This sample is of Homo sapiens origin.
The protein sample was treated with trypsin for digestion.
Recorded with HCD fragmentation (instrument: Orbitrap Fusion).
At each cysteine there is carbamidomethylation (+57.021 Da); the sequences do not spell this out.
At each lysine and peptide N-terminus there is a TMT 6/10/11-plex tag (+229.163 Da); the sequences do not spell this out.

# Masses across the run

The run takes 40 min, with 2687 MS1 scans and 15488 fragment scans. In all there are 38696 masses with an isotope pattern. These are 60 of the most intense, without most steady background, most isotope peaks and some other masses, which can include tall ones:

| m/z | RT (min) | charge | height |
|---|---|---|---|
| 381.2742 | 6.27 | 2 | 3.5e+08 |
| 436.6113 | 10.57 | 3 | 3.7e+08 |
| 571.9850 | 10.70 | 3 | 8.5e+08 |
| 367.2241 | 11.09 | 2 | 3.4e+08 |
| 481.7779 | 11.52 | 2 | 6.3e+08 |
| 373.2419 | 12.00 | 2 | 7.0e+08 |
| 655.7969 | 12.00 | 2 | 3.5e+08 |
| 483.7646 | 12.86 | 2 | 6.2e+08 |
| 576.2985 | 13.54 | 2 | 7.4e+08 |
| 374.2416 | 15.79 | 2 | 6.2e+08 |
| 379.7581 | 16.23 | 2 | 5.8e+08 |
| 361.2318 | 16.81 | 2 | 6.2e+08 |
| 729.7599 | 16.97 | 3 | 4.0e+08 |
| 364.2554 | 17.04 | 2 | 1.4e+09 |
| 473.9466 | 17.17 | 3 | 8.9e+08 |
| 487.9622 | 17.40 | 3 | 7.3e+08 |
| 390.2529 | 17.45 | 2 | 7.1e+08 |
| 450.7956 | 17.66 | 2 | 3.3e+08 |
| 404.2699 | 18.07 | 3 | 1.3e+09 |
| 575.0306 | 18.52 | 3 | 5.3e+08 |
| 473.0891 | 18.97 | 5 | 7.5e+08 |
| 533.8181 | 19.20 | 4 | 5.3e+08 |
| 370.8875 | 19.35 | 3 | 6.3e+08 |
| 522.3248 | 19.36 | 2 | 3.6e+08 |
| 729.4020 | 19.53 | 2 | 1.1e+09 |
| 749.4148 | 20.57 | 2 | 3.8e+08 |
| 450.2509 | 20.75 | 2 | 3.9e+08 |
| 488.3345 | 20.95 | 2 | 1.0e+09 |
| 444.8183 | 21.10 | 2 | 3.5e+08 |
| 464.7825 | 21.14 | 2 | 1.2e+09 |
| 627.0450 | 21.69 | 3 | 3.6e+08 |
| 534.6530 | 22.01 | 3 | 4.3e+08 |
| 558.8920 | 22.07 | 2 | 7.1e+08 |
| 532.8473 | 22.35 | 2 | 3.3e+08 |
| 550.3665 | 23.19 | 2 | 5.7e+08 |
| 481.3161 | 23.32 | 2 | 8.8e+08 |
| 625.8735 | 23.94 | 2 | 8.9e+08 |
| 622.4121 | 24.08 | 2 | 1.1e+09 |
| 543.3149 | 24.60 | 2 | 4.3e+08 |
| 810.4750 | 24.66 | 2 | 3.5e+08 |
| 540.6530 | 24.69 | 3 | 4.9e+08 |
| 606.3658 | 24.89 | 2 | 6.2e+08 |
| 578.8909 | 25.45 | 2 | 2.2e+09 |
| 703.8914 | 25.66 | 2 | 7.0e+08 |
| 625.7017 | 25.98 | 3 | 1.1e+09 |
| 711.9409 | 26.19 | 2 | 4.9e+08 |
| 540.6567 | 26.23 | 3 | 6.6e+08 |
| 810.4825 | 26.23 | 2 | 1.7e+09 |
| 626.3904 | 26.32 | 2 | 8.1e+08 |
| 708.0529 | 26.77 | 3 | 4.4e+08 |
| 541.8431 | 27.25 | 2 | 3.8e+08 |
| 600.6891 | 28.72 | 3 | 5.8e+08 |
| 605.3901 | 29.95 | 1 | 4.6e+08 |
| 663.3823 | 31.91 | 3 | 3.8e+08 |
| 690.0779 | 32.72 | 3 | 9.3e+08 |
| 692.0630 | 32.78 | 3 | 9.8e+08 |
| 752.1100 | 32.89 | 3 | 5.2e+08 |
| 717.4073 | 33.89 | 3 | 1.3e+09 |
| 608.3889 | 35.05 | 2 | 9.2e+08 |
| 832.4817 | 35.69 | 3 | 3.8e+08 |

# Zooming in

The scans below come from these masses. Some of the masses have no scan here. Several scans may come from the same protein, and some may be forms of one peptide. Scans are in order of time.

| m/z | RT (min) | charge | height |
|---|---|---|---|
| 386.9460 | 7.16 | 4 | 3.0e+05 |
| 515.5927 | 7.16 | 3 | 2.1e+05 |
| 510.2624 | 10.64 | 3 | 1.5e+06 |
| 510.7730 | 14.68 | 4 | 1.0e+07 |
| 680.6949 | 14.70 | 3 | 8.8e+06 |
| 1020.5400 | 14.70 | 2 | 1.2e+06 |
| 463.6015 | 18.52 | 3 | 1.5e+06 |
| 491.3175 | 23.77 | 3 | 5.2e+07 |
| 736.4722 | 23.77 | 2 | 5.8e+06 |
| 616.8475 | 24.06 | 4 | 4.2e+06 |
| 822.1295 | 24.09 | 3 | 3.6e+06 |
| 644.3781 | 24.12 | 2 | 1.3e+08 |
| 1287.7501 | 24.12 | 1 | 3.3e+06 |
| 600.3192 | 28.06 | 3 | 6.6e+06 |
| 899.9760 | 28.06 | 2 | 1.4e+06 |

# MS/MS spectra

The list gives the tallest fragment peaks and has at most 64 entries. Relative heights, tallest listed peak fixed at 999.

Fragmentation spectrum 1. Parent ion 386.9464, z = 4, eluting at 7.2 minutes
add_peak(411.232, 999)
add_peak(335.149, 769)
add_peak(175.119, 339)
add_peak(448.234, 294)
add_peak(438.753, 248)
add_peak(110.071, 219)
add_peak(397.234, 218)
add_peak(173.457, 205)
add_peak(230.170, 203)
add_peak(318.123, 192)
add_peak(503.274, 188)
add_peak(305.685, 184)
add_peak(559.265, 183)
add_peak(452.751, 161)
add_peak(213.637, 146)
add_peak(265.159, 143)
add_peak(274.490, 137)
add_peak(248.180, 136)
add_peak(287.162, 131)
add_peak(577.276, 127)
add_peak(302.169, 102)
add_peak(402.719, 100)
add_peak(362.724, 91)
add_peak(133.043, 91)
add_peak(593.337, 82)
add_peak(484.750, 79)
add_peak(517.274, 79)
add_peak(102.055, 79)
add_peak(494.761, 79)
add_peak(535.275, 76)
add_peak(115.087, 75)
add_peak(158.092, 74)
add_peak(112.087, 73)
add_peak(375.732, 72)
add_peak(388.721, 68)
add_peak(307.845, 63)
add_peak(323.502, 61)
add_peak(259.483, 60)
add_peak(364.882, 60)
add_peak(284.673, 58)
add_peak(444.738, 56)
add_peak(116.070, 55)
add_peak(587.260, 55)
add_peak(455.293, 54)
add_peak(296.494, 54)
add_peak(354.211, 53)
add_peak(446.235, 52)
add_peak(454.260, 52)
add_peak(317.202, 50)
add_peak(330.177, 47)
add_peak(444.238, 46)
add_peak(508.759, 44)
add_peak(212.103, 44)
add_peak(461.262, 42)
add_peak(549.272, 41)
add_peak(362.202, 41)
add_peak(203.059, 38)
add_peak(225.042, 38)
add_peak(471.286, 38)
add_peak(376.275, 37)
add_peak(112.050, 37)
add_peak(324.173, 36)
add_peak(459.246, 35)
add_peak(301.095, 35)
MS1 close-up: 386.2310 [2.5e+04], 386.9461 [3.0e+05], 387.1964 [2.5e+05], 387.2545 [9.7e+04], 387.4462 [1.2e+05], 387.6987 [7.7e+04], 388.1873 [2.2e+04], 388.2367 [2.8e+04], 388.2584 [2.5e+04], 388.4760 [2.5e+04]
Matches: {"SHRPNM(+15.99)ELCR": "99%"}
Peak labels: 411.232 b5^2; 335.149 y2; 175.119 y1; 448.234 y3; 110.071 immonium H; 230.170 tag ion; 318.123 y2-NH3; 305.685 b3^2; 559.265 y4-H2O; 274.490 b5^3; 577.276 y4; 402.719 b5-NH3^2; 133.043 immonium C(cam); 593.337 b3-NH3; 484.750 b6^2; 102.055 immonium E; 158.092 y1-NH3; 112.087 immonium R-NH3; 323.502 b6^3; 354.211 b4^2; 454.260 b2; 317.202 b1; 212.103 internal PN; 549.272 b7^2

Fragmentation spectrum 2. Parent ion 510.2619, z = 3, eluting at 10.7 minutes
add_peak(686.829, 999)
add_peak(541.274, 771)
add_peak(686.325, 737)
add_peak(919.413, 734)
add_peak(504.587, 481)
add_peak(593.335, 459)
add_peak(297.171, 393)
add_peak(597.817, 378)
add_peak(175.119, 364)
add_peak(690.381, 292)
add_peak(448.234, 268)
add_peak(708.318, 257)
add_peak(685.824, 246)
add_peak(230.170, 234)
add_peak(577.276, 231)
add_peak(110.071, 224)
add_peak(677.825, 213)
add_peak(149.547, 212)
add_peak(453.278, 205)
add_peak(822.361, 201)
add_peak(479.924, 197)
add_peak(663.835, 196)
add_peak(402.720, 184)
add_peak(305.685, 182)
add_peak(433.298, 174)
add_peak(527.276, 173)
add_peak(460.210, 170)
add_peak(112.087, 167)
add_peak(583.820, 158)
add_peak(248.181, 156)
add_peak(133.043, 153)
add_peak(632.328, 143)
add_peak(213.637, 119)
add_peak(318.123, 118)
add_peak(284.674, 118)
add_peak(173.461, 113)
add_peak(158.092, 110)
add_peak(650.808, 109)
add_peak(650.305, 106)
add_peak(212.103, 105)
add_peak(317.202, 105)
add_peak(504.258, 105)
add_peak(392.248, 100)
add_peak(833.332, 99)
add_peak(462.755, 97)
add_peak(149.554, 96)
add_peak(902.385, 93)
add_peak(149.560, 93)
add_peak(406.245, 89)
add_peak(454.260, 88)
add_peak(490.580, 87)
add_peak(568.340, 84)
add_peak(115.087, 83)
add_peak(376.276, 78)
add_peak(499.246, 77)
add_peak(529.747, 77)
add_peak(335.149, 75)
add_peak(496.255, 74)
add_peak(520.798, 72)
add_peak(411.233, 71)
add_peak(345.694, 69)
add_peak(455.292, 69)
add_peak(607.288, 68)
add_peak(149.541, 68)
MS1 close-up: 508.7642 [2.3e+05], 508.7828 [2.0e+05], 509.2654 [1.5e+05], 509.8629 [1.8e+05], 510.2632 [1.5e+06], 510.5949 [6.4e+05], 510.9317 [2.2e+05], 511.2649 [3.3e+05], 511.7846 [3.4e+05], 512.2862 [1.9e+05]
Against scan 1, the neutral mass is about 15.99 Da lighter. Recurring here: that scan's b1, b2, b3^2, b5^2, y1, y2, y3 and y4. Shifted by that mass, divided by the ion's charge: that scan's b7^2 to 541.274.
Matches: {"SHRPNMELCR": "99%"}
Peak labels: 541.274 b7^2; 919.413 y7; 504.587 precursor-NH3^3; 593.335 b3-NH3; 297.171 b3-NH3^2; 597.817 b8^2; 175.119 y1; 448.234 y3; 708.318 y5; 230.170 tag ion; 577.276 y4; 110.071 immonium H; 677.825 b9^2; 822.361 y6; 402.720 b5-NH3^2; 305.685 b3^2; 460.210 y7^2; 112.087 immonium R-NH3; 133.043 immonium C(cam); 318.123 y2-NH3; 158.092 y1-NH3; 212.103 internal PN; 317.202 b1; 504.258 precursor-H2O^3; 902.385 y7-NH3; 454.260 b2; 499.246 internal RPNM; 529.747 y8-NH3^2; 335.149 y2; 411.233 b5^2; 345.694 b4-NH3^2

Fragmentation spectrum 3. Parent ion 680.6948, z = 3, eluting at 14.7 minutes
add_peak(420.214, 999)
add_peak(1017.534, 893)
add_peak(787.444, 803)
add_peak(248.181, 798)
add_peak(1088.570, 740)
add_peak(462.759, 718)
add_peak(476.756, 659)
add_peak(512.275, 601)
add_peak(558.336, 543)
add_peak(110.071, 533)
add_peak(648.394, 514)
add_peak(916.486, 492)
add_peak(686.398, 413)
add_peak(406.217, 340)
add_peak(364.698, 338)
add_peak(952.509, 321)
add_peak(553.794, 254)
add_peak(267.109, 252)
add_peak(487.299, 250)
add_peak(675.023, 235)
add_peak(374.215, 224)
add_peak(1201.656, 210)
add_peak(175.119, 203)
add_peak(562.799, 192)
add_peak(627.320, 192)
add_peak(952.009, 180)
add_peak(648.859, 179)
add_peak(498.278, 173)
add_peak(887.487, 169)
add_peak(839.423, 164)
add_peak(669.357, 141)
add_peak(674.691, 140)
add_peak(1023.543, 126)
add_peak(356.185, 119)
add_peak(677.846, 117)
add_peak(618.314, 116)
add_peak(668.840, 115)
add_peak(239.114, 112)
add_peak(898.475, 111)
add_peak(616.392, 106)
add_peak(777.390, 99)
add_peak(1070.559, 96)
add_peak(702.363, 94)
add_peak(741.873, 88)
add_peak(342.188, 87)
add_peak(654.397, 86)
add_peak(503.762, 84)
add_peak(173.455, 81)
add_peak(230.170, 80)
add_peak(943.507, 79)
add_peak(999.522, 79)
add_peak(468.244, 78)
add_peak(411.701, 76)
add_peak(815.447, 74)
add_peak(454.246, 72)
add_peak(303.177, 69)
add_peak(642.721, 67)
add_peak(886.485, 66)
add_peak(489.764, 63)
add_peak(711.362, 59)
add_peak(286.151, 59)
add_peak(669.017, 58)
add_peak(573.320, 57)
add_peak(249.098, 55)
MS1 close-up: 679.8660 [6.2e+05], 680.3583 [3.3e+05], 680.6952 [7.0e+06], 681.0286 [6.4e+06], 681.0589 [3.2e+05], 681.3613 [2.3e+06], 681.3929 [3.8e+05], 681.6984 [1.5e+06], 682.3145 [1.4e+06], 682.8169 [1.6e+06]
Matches: {"HESQQLATETQALAQR": "99%"}
Peak labels: 420.214 b5^2; 1017.534 y9; 787.444 y7; 1088.570 y10; 476.756 b6^2; 512.275 b7^2; 558.336 y5; 110.071 immonium H; 916.486 y8; 686.398 y6; 952.509 b6; 553.794 b8-H2O^2; 487.299 y4; 675.023 precursor-NH3^3; 374.215 y3; 1201.656 y11; 175.119 y1; 562.799 b8^2; 627.320 b9^2; 839.423 b5; 674.691 precursor-H2O^3; 1023.543 b7; 356.185 b4^2; 677.846 b10^2; 618.314 b9-H2O^2; 668.840 b10-H2O^2; 898.475 y8-H2O; 777.390 b12^2; 1070.559 y10-H2O; 741.873 b11^2; 503.762 b7-NH3^2; 230.170 tag ion; 999.522 y9-H2O; 468.244 b6-NH3^2; 411.701 b5-NH3^2; 303.177 y2; 711.362 b4; 286.151 y2-NH3

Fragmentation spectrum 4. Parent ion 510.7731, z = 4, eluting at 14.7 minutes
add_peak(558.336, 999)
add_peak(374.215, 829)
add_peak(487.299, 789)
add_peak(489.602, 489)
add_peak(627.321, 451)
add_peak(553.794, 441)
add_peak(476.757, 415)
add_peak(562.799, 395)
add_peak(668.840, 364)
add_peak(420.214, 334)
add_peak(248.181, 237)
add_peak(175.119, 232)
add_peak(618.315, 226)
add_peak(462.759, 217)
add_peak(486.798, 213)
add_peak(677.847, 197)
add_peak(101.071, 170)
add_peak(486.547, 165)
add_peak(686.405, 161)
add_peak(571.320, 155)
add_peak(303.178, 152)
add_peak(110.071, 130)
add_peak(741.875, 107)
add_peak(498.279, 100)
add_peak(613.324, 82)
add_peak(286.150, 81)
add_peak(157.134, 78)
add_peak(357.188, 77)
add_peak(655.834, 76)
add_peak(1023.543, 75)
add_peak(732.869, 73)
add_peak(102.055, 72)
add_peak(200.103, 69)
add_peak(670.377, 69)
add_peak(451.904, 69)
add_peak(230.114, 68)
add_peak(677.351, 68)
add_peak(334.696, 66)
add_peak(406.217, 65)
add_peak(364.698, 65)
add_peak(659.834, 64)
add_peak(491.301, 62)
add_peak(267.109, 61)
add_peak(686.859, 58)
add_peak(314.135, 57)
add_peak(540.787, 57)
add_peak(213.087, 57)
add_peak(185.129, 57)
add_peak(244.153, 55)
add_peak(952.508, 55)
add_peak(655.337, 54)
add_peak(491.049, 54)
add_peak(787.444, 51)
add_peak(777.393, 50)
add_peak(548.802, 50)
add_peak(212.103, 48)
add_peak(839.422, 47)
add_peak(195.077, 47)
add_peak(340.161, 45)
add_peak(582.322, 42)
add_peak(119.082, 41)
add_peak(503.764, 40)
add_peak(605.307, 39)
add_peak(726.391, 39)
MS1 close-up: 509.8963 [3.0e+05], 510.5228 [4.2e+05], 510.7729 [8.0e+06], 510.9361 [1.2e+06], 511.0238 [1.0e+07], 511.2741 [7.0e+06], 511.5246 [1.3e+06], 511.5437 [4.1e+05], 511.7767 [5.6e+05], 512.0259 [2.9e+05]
Same neutral mass as scan 3, in a different charge state and at about the same time. Shared peaks include that scan's b11^2, b12^2, y1, y2, y3, y4, y5 and y7.
Matches: {"HESQQLATETQALAQR": "99%"}
Peak labels: 558.336 y5; 374.215 y3; 487.299 y4; 627.321 b9^2; 553.794 b8-H2O^2; 476.757 b6^2; 562.799 b8^2; 668.840 b10-H2O^2; 420.214 b5^2; 175.119 y1; 618.315 b9-H2O^2; 677.847 b10^2; 101.071 immonium Q; 303.178 y2; 110.071 immonium H; 741.875 b11^2; 286.150 y2-NH3; 157.134 internal LA-CO; 357.188 y3-NH3; 1023.543 b7; 732.869 b11-H2O^2; 102.055 immonium E; 200.103 internal QA; 230.114 internal TQ; 185.129 internal LA; 244.153 y4^2; 952.508 b6; 787.444 y7; 777.393 b12^2; 212.103 internal TQ-H2O; 839.422 b5; 503.764 b7-NH3^2

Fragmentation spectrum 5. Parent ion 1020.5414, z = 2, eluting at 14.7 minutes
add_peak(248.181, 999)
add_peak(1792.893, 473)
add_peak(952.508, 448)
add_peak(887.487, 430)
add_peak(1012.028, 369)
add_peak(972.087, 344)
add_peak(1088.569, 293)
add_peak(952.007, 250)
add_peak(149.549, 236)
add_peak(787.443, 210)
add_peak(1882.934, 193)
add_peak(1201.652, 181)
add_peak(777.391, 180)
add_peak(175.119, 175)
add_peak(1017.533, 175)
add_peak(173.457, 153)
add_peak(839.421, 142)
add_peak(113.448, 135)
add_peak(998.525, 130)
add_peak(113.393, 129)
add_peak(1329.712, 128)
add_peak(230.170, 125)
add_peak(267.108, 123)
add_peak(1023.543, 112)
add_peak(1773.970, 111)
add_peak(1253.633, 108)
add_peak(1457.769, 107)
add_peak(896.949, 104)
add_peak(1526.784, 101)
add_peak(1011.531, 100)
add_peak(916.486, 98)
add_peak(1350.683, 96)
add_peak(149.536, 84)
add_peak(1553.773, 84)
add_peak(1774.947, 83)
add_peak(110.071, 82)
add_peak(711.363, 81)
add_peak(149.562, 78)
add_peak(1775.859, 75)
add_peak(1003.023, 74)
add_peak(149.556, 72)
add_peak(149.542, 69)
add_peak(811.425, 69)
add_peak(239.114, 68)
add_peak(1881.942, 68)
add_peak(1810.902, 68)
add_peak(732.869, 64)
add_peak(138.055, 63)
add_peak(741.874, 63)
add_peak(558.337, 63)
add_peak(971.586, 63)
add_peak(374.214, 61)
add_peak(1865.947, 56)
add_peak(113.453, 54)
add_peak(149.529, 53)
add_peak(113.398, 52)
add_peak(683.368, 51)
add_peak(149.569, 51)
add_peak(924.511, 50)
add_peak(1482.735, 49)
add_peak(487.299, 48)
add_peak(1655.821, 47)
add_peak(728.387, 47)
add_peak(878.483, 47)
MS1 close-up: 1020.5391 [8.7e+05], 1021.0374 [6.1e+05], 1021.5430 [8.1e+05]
The same neutral mass as scan 4, in a different charge state and at about the same time. Recurring here: that scan's b7, b11^2, b12^2, y1, y3, y4, y5 and y7.
Matches: {"HESQQLATETQALAQR": "99%"}
Peak labels: 952.508 b6; 1012.028 precursor-NH3^2; 1088.569 y10; 787.443 y7; 1201.652 y11; 777.391 b12^2; 175.119 y1; 1017.533 y9; 839.421 b5; 1329.712 y12; 230.170 tag ion; 1023.543 b7; 1253.633 b9; 1457.769 y13; 1526.784 y14-H2O; 1011.531 precursor-H2O^2; 916.486 y8; 1553.773 b12; 110.071 immonium H; 711.363 b4; 811.425 a5; 732.869 b11-H2O^2; 741.874 b11^2; 558.337 y5; 374.214 y3; 1865.947 b15; 683.368 a4; 924.511 a6; 1482.735 b11; 487.299 y4; 1655.821 y15-H2O

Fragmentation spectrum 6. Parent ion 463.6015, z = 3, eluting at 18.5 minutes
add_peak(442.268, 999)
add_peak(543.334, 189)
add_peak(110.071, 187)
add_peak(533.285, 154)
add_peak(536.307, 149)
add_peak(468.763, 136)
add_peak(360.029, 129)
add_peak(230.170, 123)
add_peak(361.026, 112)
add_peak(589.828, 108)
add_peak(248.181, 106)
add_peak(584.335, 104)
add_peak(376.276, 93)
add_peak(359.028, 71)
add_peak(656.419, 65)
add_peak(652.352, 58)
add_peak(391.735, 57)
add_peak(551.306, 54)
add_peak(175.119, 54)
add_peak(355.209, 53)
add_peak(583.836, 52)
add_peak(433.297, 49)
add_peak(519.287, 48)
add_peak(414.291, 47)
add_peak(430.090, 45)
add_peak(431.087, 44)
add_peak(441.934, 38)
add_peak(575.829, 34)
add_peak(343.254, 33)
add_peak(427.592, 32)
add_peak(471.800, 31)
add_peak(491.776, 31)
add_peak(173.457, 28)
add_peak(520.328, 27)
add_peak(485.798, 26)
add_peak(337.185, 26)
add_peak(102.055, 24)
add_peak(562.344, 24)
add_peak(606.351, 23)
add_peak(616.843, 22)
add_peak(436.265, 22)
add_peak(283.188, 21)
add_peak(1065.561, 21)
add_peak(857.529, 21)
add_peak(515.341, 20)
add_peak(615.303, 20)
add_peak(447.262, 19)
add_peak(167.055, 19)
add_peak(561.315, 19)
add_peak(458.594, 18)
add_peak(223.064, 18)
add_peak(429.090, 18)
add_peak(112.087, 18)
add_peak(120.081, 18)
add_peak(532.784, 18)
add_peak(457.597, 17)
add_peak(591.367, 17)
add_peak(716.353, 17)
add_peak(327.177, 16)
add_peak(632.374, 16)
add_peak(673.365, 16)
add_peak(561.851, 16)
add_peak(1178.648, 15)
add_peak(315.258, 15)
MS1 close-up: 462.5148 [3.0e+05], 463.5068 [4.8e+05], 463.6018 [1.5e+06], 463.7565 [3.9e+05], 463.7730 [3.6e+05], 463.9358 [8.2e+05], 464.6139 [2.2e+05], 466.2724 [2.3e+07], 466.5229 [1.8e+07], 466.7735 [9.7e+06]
Matches: {"LAELTGRPM(+15.99)R": "90%"}
Peak labels: 442.268 precursor-CH4SO^3; 543.334 b3; 230.170 tag ion; 656.419 b4; 175.119 y1; 355.209 y3-CH4SO; 414.291 b2; 343.254 b1; 485.798 b7^2; 102.055 immonium E; 515.341 a3; 615.303 y5-NH3; 112.087 immonium R-NH3; 457.597 precursor-H2O^3; 716.353 y6-NH3; 315.258 a1

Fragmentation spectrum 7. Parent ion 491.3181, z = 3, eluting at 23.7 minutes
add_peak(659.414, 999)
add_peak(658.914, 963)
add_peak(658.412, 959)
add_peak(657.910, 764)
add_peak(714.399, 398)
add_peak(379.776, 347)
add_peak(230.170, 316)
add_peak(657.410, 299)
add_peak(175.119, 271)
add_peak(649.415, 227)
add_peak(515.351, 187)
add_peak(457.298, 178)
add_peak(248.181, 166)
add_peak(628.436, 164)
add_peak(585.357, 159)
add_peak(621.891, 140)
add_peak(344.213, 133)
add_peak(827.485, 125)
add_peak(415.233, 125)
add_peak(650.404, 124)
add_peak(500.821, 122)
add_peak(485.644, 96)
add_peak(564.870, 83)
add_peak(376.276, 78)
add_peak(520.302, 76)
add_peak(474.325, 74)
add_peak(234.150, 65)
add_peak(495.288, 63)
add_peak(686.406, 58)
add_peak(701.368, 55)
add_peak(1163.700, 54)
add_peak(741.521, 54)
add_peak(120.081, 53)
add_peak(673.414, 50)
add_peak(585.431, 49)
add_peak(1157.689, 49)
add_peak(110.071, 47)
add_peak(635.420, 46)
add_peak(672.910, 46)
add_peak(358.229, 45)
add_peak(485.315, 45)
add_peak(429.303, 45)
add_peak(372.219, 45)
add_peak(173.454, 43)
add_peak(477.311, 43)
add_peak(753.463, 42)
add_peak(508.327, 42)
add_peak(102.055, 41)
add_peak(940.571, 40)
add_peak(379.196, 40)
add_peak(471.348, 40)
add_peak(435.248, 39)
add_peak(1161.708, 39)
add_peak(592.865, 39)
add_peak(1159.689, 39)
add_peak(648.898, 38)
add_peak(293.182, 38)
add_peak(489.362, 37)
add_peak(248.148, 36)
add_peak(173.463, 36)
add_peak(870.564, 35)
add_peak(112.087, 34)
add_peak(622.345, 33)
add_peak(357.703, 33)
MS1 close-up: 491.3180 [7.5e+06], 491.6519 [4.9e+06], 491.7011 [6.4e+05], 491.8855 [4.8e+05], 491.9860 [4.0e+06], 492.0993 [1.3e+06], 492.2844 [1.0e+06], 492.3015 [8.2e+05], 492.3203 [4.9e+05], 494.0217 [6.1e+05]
Matches: {"NIQELLKR": "99%"}
Peak labels: 714.399 b4; 379.776 y4^2; 230.170 tag ion; 175.119 y1; 649.415 b7^2; 515.351 y2-NH3; 457.298 b2; 628.436 y3-NH3; 585.357 b3; 344.213 b1; 827.485 b5; 485.644 precursor-NH3^3; 564.870 y7^2; 686.406 a4; 741.521 y4-NH3; 485.315 precursor-H2O^3; 429.303 a2; 508.327 y6^2; 102.055 immonium E; 940.571 b6; 870.564 y5-NH3; 112.087 immonium R-NH3

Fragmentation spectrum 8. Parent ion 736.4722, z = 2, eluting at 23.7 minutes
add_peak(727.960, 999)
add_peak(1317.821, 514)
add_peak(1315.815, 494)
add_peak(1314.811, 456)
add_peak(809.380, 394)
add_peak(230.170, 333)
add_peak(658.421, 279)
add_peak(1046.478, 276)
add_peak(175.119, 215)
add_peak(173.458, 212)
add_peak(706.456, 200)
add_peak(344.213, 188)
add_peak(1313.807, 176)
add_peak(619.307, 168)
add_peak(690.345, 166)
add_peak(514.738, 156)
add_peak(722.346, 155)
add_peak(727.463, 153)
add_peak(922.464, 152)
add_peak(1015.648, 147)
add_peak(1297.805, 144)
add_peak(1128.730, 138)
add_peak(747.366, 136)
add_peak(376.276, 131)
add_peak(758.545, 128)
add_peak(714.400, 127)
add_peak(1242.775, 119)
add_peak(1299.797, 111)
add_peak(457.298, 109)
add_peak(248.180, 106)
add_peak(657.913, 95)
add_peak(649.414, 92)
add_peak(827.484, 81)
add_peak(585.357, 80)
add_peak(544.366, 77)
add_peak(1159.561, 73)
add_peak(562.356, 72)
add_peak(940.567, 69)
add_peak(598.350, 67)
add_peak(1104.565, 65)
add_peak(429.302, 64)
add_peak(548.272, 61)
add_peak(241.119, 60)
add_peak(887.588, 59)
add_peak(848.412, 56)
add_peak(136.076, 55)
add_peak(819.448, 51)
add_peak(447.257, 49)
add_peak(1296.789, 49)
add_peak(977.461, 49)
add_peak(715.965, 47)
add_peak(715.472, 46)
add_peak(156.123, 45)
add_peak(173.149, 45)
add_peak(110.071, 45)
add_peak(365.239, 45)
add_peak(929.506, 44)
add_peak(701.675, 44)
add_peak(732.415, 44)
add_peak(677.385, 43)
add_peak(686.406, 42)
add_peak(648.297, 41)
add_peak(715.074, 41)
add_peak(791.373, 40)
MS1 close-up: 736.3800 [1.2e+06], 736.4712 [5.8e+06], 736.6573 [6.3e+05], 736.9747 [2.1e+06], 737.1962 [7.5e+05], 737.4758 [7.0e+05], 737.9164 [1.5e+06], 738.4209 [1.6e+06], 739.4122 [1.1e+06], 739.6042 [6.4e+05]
The same neutral mass as scan 7, in a different charge state and at about the same time. Shared peaks include that scan's b1, b2, b3, b4, b5, b6, b7^2 and y1.
Matches: {"NIQELLKR": "99%"}
Peak labels: 727.960 precursor-NH3^2; 230.170 tag ion; 175.119 y1; 344.213 b1; 727.463 precursor-H2O^2; 1015.648 y6; 1128.730 y7; 758.545 y4; 714.400 b4; 457.298 b2; 649.414 b7^2; 827.484 b5; 585.357 b3; 940.567 b6; 429.302 a2; 887.588 y5; 686.406 a4

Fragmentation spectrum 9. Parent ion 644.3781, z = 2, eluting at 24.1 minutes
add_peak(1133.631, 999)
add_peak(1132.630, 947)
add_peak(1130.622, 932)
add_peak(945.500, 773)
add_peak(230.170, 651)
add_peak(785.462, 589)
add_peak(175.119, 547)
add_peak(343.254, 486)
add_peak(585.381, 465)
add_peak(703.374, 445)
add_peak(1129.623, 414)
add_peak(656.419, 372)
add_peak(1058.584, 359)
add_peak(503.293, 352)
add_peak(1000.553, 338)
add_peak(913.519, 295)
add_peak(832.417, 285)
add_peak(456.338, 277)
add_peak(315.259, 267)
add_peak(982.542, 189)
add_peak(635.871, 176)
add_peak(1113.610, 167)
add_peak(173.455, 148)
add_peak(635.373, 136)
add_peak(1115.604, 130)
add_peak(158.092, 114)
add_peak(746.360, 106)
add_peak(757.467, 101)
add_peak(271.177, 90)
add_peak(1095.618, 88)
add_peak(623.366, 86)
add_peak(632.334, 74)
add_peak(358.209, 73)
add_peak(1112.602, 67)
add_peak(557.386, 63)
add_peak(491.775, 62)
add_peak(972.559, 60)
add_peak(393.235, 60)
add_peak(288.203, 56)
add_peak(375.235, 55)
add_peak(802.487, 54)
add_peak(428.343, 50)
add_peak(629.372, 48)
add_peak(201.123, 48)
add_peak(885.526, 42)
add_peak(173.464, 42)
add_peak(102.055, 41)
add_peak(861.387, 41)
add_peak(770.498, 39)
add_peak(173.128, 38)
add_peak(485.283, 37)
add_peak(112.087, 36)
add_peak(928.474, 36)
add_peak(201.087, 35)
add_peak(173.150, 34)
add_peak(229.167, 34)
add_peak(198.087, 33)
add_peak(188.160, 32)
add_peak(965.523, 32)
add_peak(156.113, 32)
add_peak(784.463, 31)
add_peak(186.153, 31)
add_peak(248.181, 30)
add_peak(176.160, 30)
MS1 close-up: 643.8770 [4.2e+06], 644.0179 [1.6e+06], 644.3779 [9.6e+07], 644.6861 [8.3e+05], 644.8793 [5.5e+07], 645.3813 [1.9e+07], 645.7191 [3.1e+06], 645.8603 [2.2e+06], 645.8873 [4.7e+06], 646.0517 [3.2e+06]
Matches: {"LLEAEQSLR": "99%"}
Peak labels: 945.500 y8; 230.170 tag ion; 785.462 b5; 175.119 y1; 343.254 b1; 585.381 b3; 703.374 y6; 656.419 b4; 503.293 y4; 1000.553 b7; 913.519 b6; 832.417 y7; 456.338 b2; 315.259 a1; 982.542 b7-H2O; 635.871 precursor-H2O^2+i; 635.373 precursor-H2O^2; 158.092 y1-NH3; 757.467 a5; 271.177 y2-NH3; 1095.618 b8-H2O; 632.334 y5; 358.209 y3-NH3; 557.386 a3; 972.559 a7; 288.203 y2; 375.235 y3; 428.343 a2; 201.123 internal SL; 885.526 a6; 102.055 immonium E; 173.128 internal SL-CO; 485.283 y4-H2O; 112.087 immonium R-NH3; 928.474 y8-NH3; 201.087 internal EA

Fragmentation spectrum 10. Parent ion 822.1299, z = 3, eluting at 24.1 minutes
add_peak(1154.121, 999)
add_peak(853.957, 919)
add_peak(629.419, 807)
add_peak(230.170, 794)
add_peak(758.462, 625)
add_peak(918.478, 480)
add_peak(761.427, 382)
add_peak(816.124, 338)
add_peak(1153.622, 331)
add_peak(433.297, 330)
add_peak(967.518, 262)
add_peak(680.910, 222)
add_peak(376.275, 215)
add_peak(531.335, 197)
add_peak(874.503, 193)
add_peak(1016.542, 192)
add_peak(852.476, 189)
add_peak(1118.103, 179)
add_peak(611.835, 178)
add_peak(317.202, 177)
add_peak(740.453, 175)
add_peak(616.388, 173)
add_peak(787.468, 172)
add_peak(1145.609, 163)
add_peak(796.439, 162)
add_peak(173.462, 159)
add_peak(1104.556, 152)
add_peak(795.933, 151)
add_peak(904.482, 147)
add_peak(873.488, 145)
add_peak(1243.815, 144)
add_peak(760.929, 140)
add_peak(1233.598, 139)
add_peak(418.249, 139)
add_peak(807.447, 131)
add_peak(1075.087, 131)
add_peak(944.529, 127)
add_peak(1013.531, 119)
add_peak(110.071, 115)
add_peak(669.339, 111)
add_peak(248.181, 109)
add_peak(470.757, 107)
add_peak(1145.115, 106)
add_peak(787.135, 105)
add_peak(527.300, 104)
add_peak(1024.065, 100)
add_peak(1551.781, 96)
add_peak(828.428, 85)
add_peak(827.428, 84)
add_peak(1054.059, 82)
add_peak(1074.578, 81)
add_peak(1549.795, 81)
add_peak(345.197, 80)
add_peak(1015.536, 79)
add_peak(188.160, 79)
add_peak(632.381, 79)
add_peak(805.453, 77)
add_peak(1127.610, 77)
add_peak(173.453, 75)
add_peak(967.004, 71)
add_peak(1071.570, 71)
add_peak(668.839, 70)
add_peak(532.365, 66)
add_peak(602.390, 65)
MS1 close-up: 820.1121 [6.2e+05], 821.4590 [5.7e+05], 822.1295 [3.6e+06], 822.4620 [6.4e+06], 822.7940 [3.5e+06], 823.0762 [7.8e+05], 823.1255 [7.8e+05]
Matches: {"STITEIKECADEPVGK": "90%"}
Peak labels: 853.957 b11^2; 629.419 y4; 230.170 tag ion; 758.462 y5; 918.478 b12^2; 761.427 b5; 816.124 precursor-H2O^3; 433.297 y2; 967.518 y13^2; 680.910 b8^2; 376.275 y1; 531.335 b3; 874.503 b6; 1016.542 b14^2; 852.476 y11^2; 317.202 b1; 740.453 y5-H2O; 616.388 b7^2; 796.439 b10^2; 1104.556 y8; 795.933 y10^2; 873.488 y6; 760.929 b9^2; 1233.598 y9; 418.249 b2; 1075.087 y15^2+i; 944.529 y7; 1024.065 y14^2; 1074.578 y15^2; 632.381 b4; 967.004 b13^2; 532.365 y3

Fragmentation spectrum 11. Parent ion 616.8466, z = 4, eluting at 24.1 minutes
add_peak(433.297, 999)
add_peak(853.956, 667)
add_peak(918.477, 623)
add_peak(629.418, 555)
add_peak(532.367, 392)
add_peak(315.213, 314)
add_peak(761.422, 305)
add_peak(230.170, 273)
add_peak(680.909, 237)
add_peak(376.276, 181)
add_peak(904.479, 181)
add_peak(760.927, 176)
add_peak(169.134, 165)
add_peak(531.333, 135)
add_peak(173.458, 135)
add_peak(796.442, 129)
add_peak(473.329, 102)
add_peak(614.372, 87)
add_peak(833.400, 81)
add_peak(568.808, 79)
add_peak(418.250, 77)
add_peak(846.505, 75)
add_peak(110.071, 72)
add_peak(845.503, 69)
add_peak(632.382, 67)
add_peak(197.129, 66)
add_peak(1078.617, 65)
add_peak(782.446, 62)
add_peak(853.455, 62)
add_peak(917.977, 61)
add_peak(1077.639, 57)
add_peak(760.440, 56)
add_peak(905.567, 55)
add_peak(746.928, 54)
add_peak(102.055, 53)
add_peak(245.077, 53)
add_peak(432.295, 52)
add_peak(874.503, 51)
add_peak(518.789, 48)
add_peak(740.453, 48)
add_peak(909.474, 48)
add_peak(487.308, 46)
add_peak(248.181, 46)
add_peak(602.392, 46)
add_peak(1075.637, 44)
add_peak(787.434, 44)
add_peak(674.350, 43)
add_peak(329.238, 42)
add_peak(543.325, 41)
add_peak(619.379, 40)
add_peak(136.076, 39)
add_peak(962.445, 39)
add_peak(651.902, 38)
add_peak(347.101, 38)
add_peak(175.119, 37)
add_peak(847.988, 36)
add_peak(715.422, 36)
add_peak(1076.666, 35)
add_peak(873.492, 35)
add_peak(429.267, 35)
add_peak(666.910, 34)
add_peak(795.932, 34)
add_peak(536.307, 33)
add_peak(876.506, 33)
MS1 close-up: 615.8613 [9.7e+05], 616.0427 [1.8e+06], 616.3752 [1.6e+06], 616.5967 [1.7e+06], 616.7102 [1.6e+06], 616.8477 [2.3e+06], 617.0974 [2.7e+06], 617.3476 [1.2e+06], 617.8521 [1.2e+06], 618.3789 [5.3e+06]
The same neutral mass as scan 10, at another charge and at about the same time. The peaks in common include scan 10's b11^2, b12^2, y1, y2, y3, y4, y6 and y10^2.
Matches: {"STITEIKECADEPVGK": "99%"}
Peak labels: 433.297 y2; 853.956 b11^2; 918.477 b12^2; 629.418 y4; 532.367 y3; 315.213 y4^2; 761.422 b5; 230.170 tag ion; 680.909 b8^2; 376.276 y1; 760.927 b9^2; 169.134 internal PV-CO; 531.333 b3; 796.442 b10^2; 614.372 b4-H2O; 418.250 b2; 632.382 b4; 197.129 internal PV; 102.055 immonium E; 245.077 internal DE; 874.503 b6; 740.453 y5-H2O; 909.474 b12-H2O^2; 487.308 internal KE; 787.434 b10-H2O^2; 347.101 internal CAD; 873.492 y6; 795.932 y10^2

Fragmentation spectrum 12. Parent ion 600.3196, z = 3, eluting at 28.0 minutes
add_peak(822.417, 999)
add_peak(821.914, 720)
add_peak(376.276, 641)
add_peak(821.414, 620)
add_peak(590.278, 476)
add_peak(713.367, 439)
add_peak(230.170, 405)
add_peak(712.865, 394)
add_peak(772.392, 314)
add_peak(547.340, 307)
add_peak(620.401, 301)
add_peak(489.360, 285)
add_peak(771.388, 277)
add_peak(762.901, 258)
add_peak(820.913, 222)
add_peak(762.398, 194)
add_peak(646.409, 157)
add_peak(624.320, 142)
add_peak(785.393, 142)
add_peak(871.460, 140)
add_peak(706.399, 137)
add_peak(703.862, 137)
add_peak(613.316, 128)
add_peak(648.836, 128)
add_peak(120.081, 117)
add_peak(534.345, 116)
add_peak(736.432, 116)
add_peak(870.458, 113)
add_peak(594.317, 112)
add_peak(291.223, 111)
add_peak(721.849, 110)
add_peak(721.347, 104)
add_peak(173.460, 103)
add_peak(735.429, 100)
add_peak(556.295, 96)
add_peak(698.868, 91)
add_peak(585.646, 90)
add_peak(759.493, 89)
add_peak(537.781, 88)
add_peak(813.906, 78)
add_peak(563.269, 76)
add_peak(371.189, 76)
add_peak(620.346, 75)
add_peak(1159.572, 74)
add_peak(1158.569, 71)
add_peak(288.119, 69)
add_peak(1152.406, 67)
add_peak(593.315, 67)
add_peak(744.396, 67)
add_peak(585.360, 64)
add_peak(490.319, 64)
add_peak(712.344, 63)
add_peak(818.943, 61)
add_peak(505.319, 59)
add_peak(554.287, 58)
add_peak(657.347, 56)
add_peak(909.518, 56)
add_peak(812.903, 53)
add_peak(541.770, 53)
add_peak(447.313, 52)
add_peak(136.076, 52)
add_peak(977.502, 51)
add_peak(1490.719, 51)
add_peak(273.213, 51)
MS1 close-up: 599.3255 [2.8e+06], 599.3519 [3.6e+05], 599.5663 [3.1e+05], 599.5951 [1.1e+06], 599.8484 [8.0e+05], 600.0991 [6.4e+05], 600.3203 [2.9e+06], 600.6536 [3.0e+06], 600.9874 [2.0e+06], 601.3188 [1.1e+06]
Matches: {"YSSGFVTADMIK and a sodium ion in place of a proton (+21.982 Da), position not fixed by the fragments": "90%"}
Peak labels: 376.276 y1; 230.170 tag ion; 620.401 y3; 489.360 y2; 771.388 b5; 624.320 b4; 703.862 y11^2; 120.081 immonium F; 870.458 b6; 594.317 precursor-H2O^3; 136.076 immonium Y

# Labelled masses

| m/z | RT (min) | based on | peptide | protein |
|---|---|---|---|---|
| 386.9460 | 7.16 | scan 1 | SHRPNM(+15.99)ELCR | TEKT4 |
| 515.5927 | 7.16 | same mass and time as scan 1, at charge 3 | SHRPNM(+15.99)ELCR | TEKT4 |
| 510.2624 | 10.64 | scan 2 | SHRPNMELCR | TEKT4 |
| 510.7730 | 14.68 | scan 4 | HESQQLATETQALAQR | TEKT4 |
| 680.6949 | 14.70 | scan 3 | HESQQLATETQALAQR | TEKT4 |
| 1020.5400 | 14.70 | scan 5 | HESQQLATETQALAQR | TEKT4 |
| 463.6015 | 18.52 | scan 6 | LAELTGRPM(+15.99)R | BRCC3 |
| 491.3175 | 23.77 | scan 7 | NIQELLKR | TEKT4 |
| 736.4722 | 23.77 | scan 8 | NIQELLKR | TEKT4 |
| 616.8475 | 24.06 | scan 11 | STITEIKECADEPVGK | GLG1 |
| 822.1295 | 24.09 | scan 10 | STITEIKECADEPVGK | GLG1 |
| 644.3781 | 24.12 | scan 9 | LLEAEQSLR | TEKT4 |
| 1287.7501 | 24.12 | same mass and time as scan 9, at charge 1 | LLEAEQSLR | TEKT4 |
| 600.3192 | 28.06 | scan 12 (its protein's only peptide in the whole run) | YSSGFVTADMIK with a sodium ion in place of a proton (+21.982 Da) (unlocalised) | CYB5R2 (rests on one peptide) |
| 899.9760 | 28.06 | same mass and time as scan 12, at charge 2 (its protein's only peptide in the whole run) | YSSGFVTADMIK with a sodium ion in place of a proton (+21.982 Da); the site is not settled | CYB5R2 (rests on one peptide) |

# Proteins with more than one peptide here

- Scans 1, 2, 3, 4, 5, 7, 8 and 9: 4 peptides of Tektin-4 (TEKT4, Q8WW24). These scans cover residues 67-82, 173-180, 349-358 and 383-391 of its 435 residues.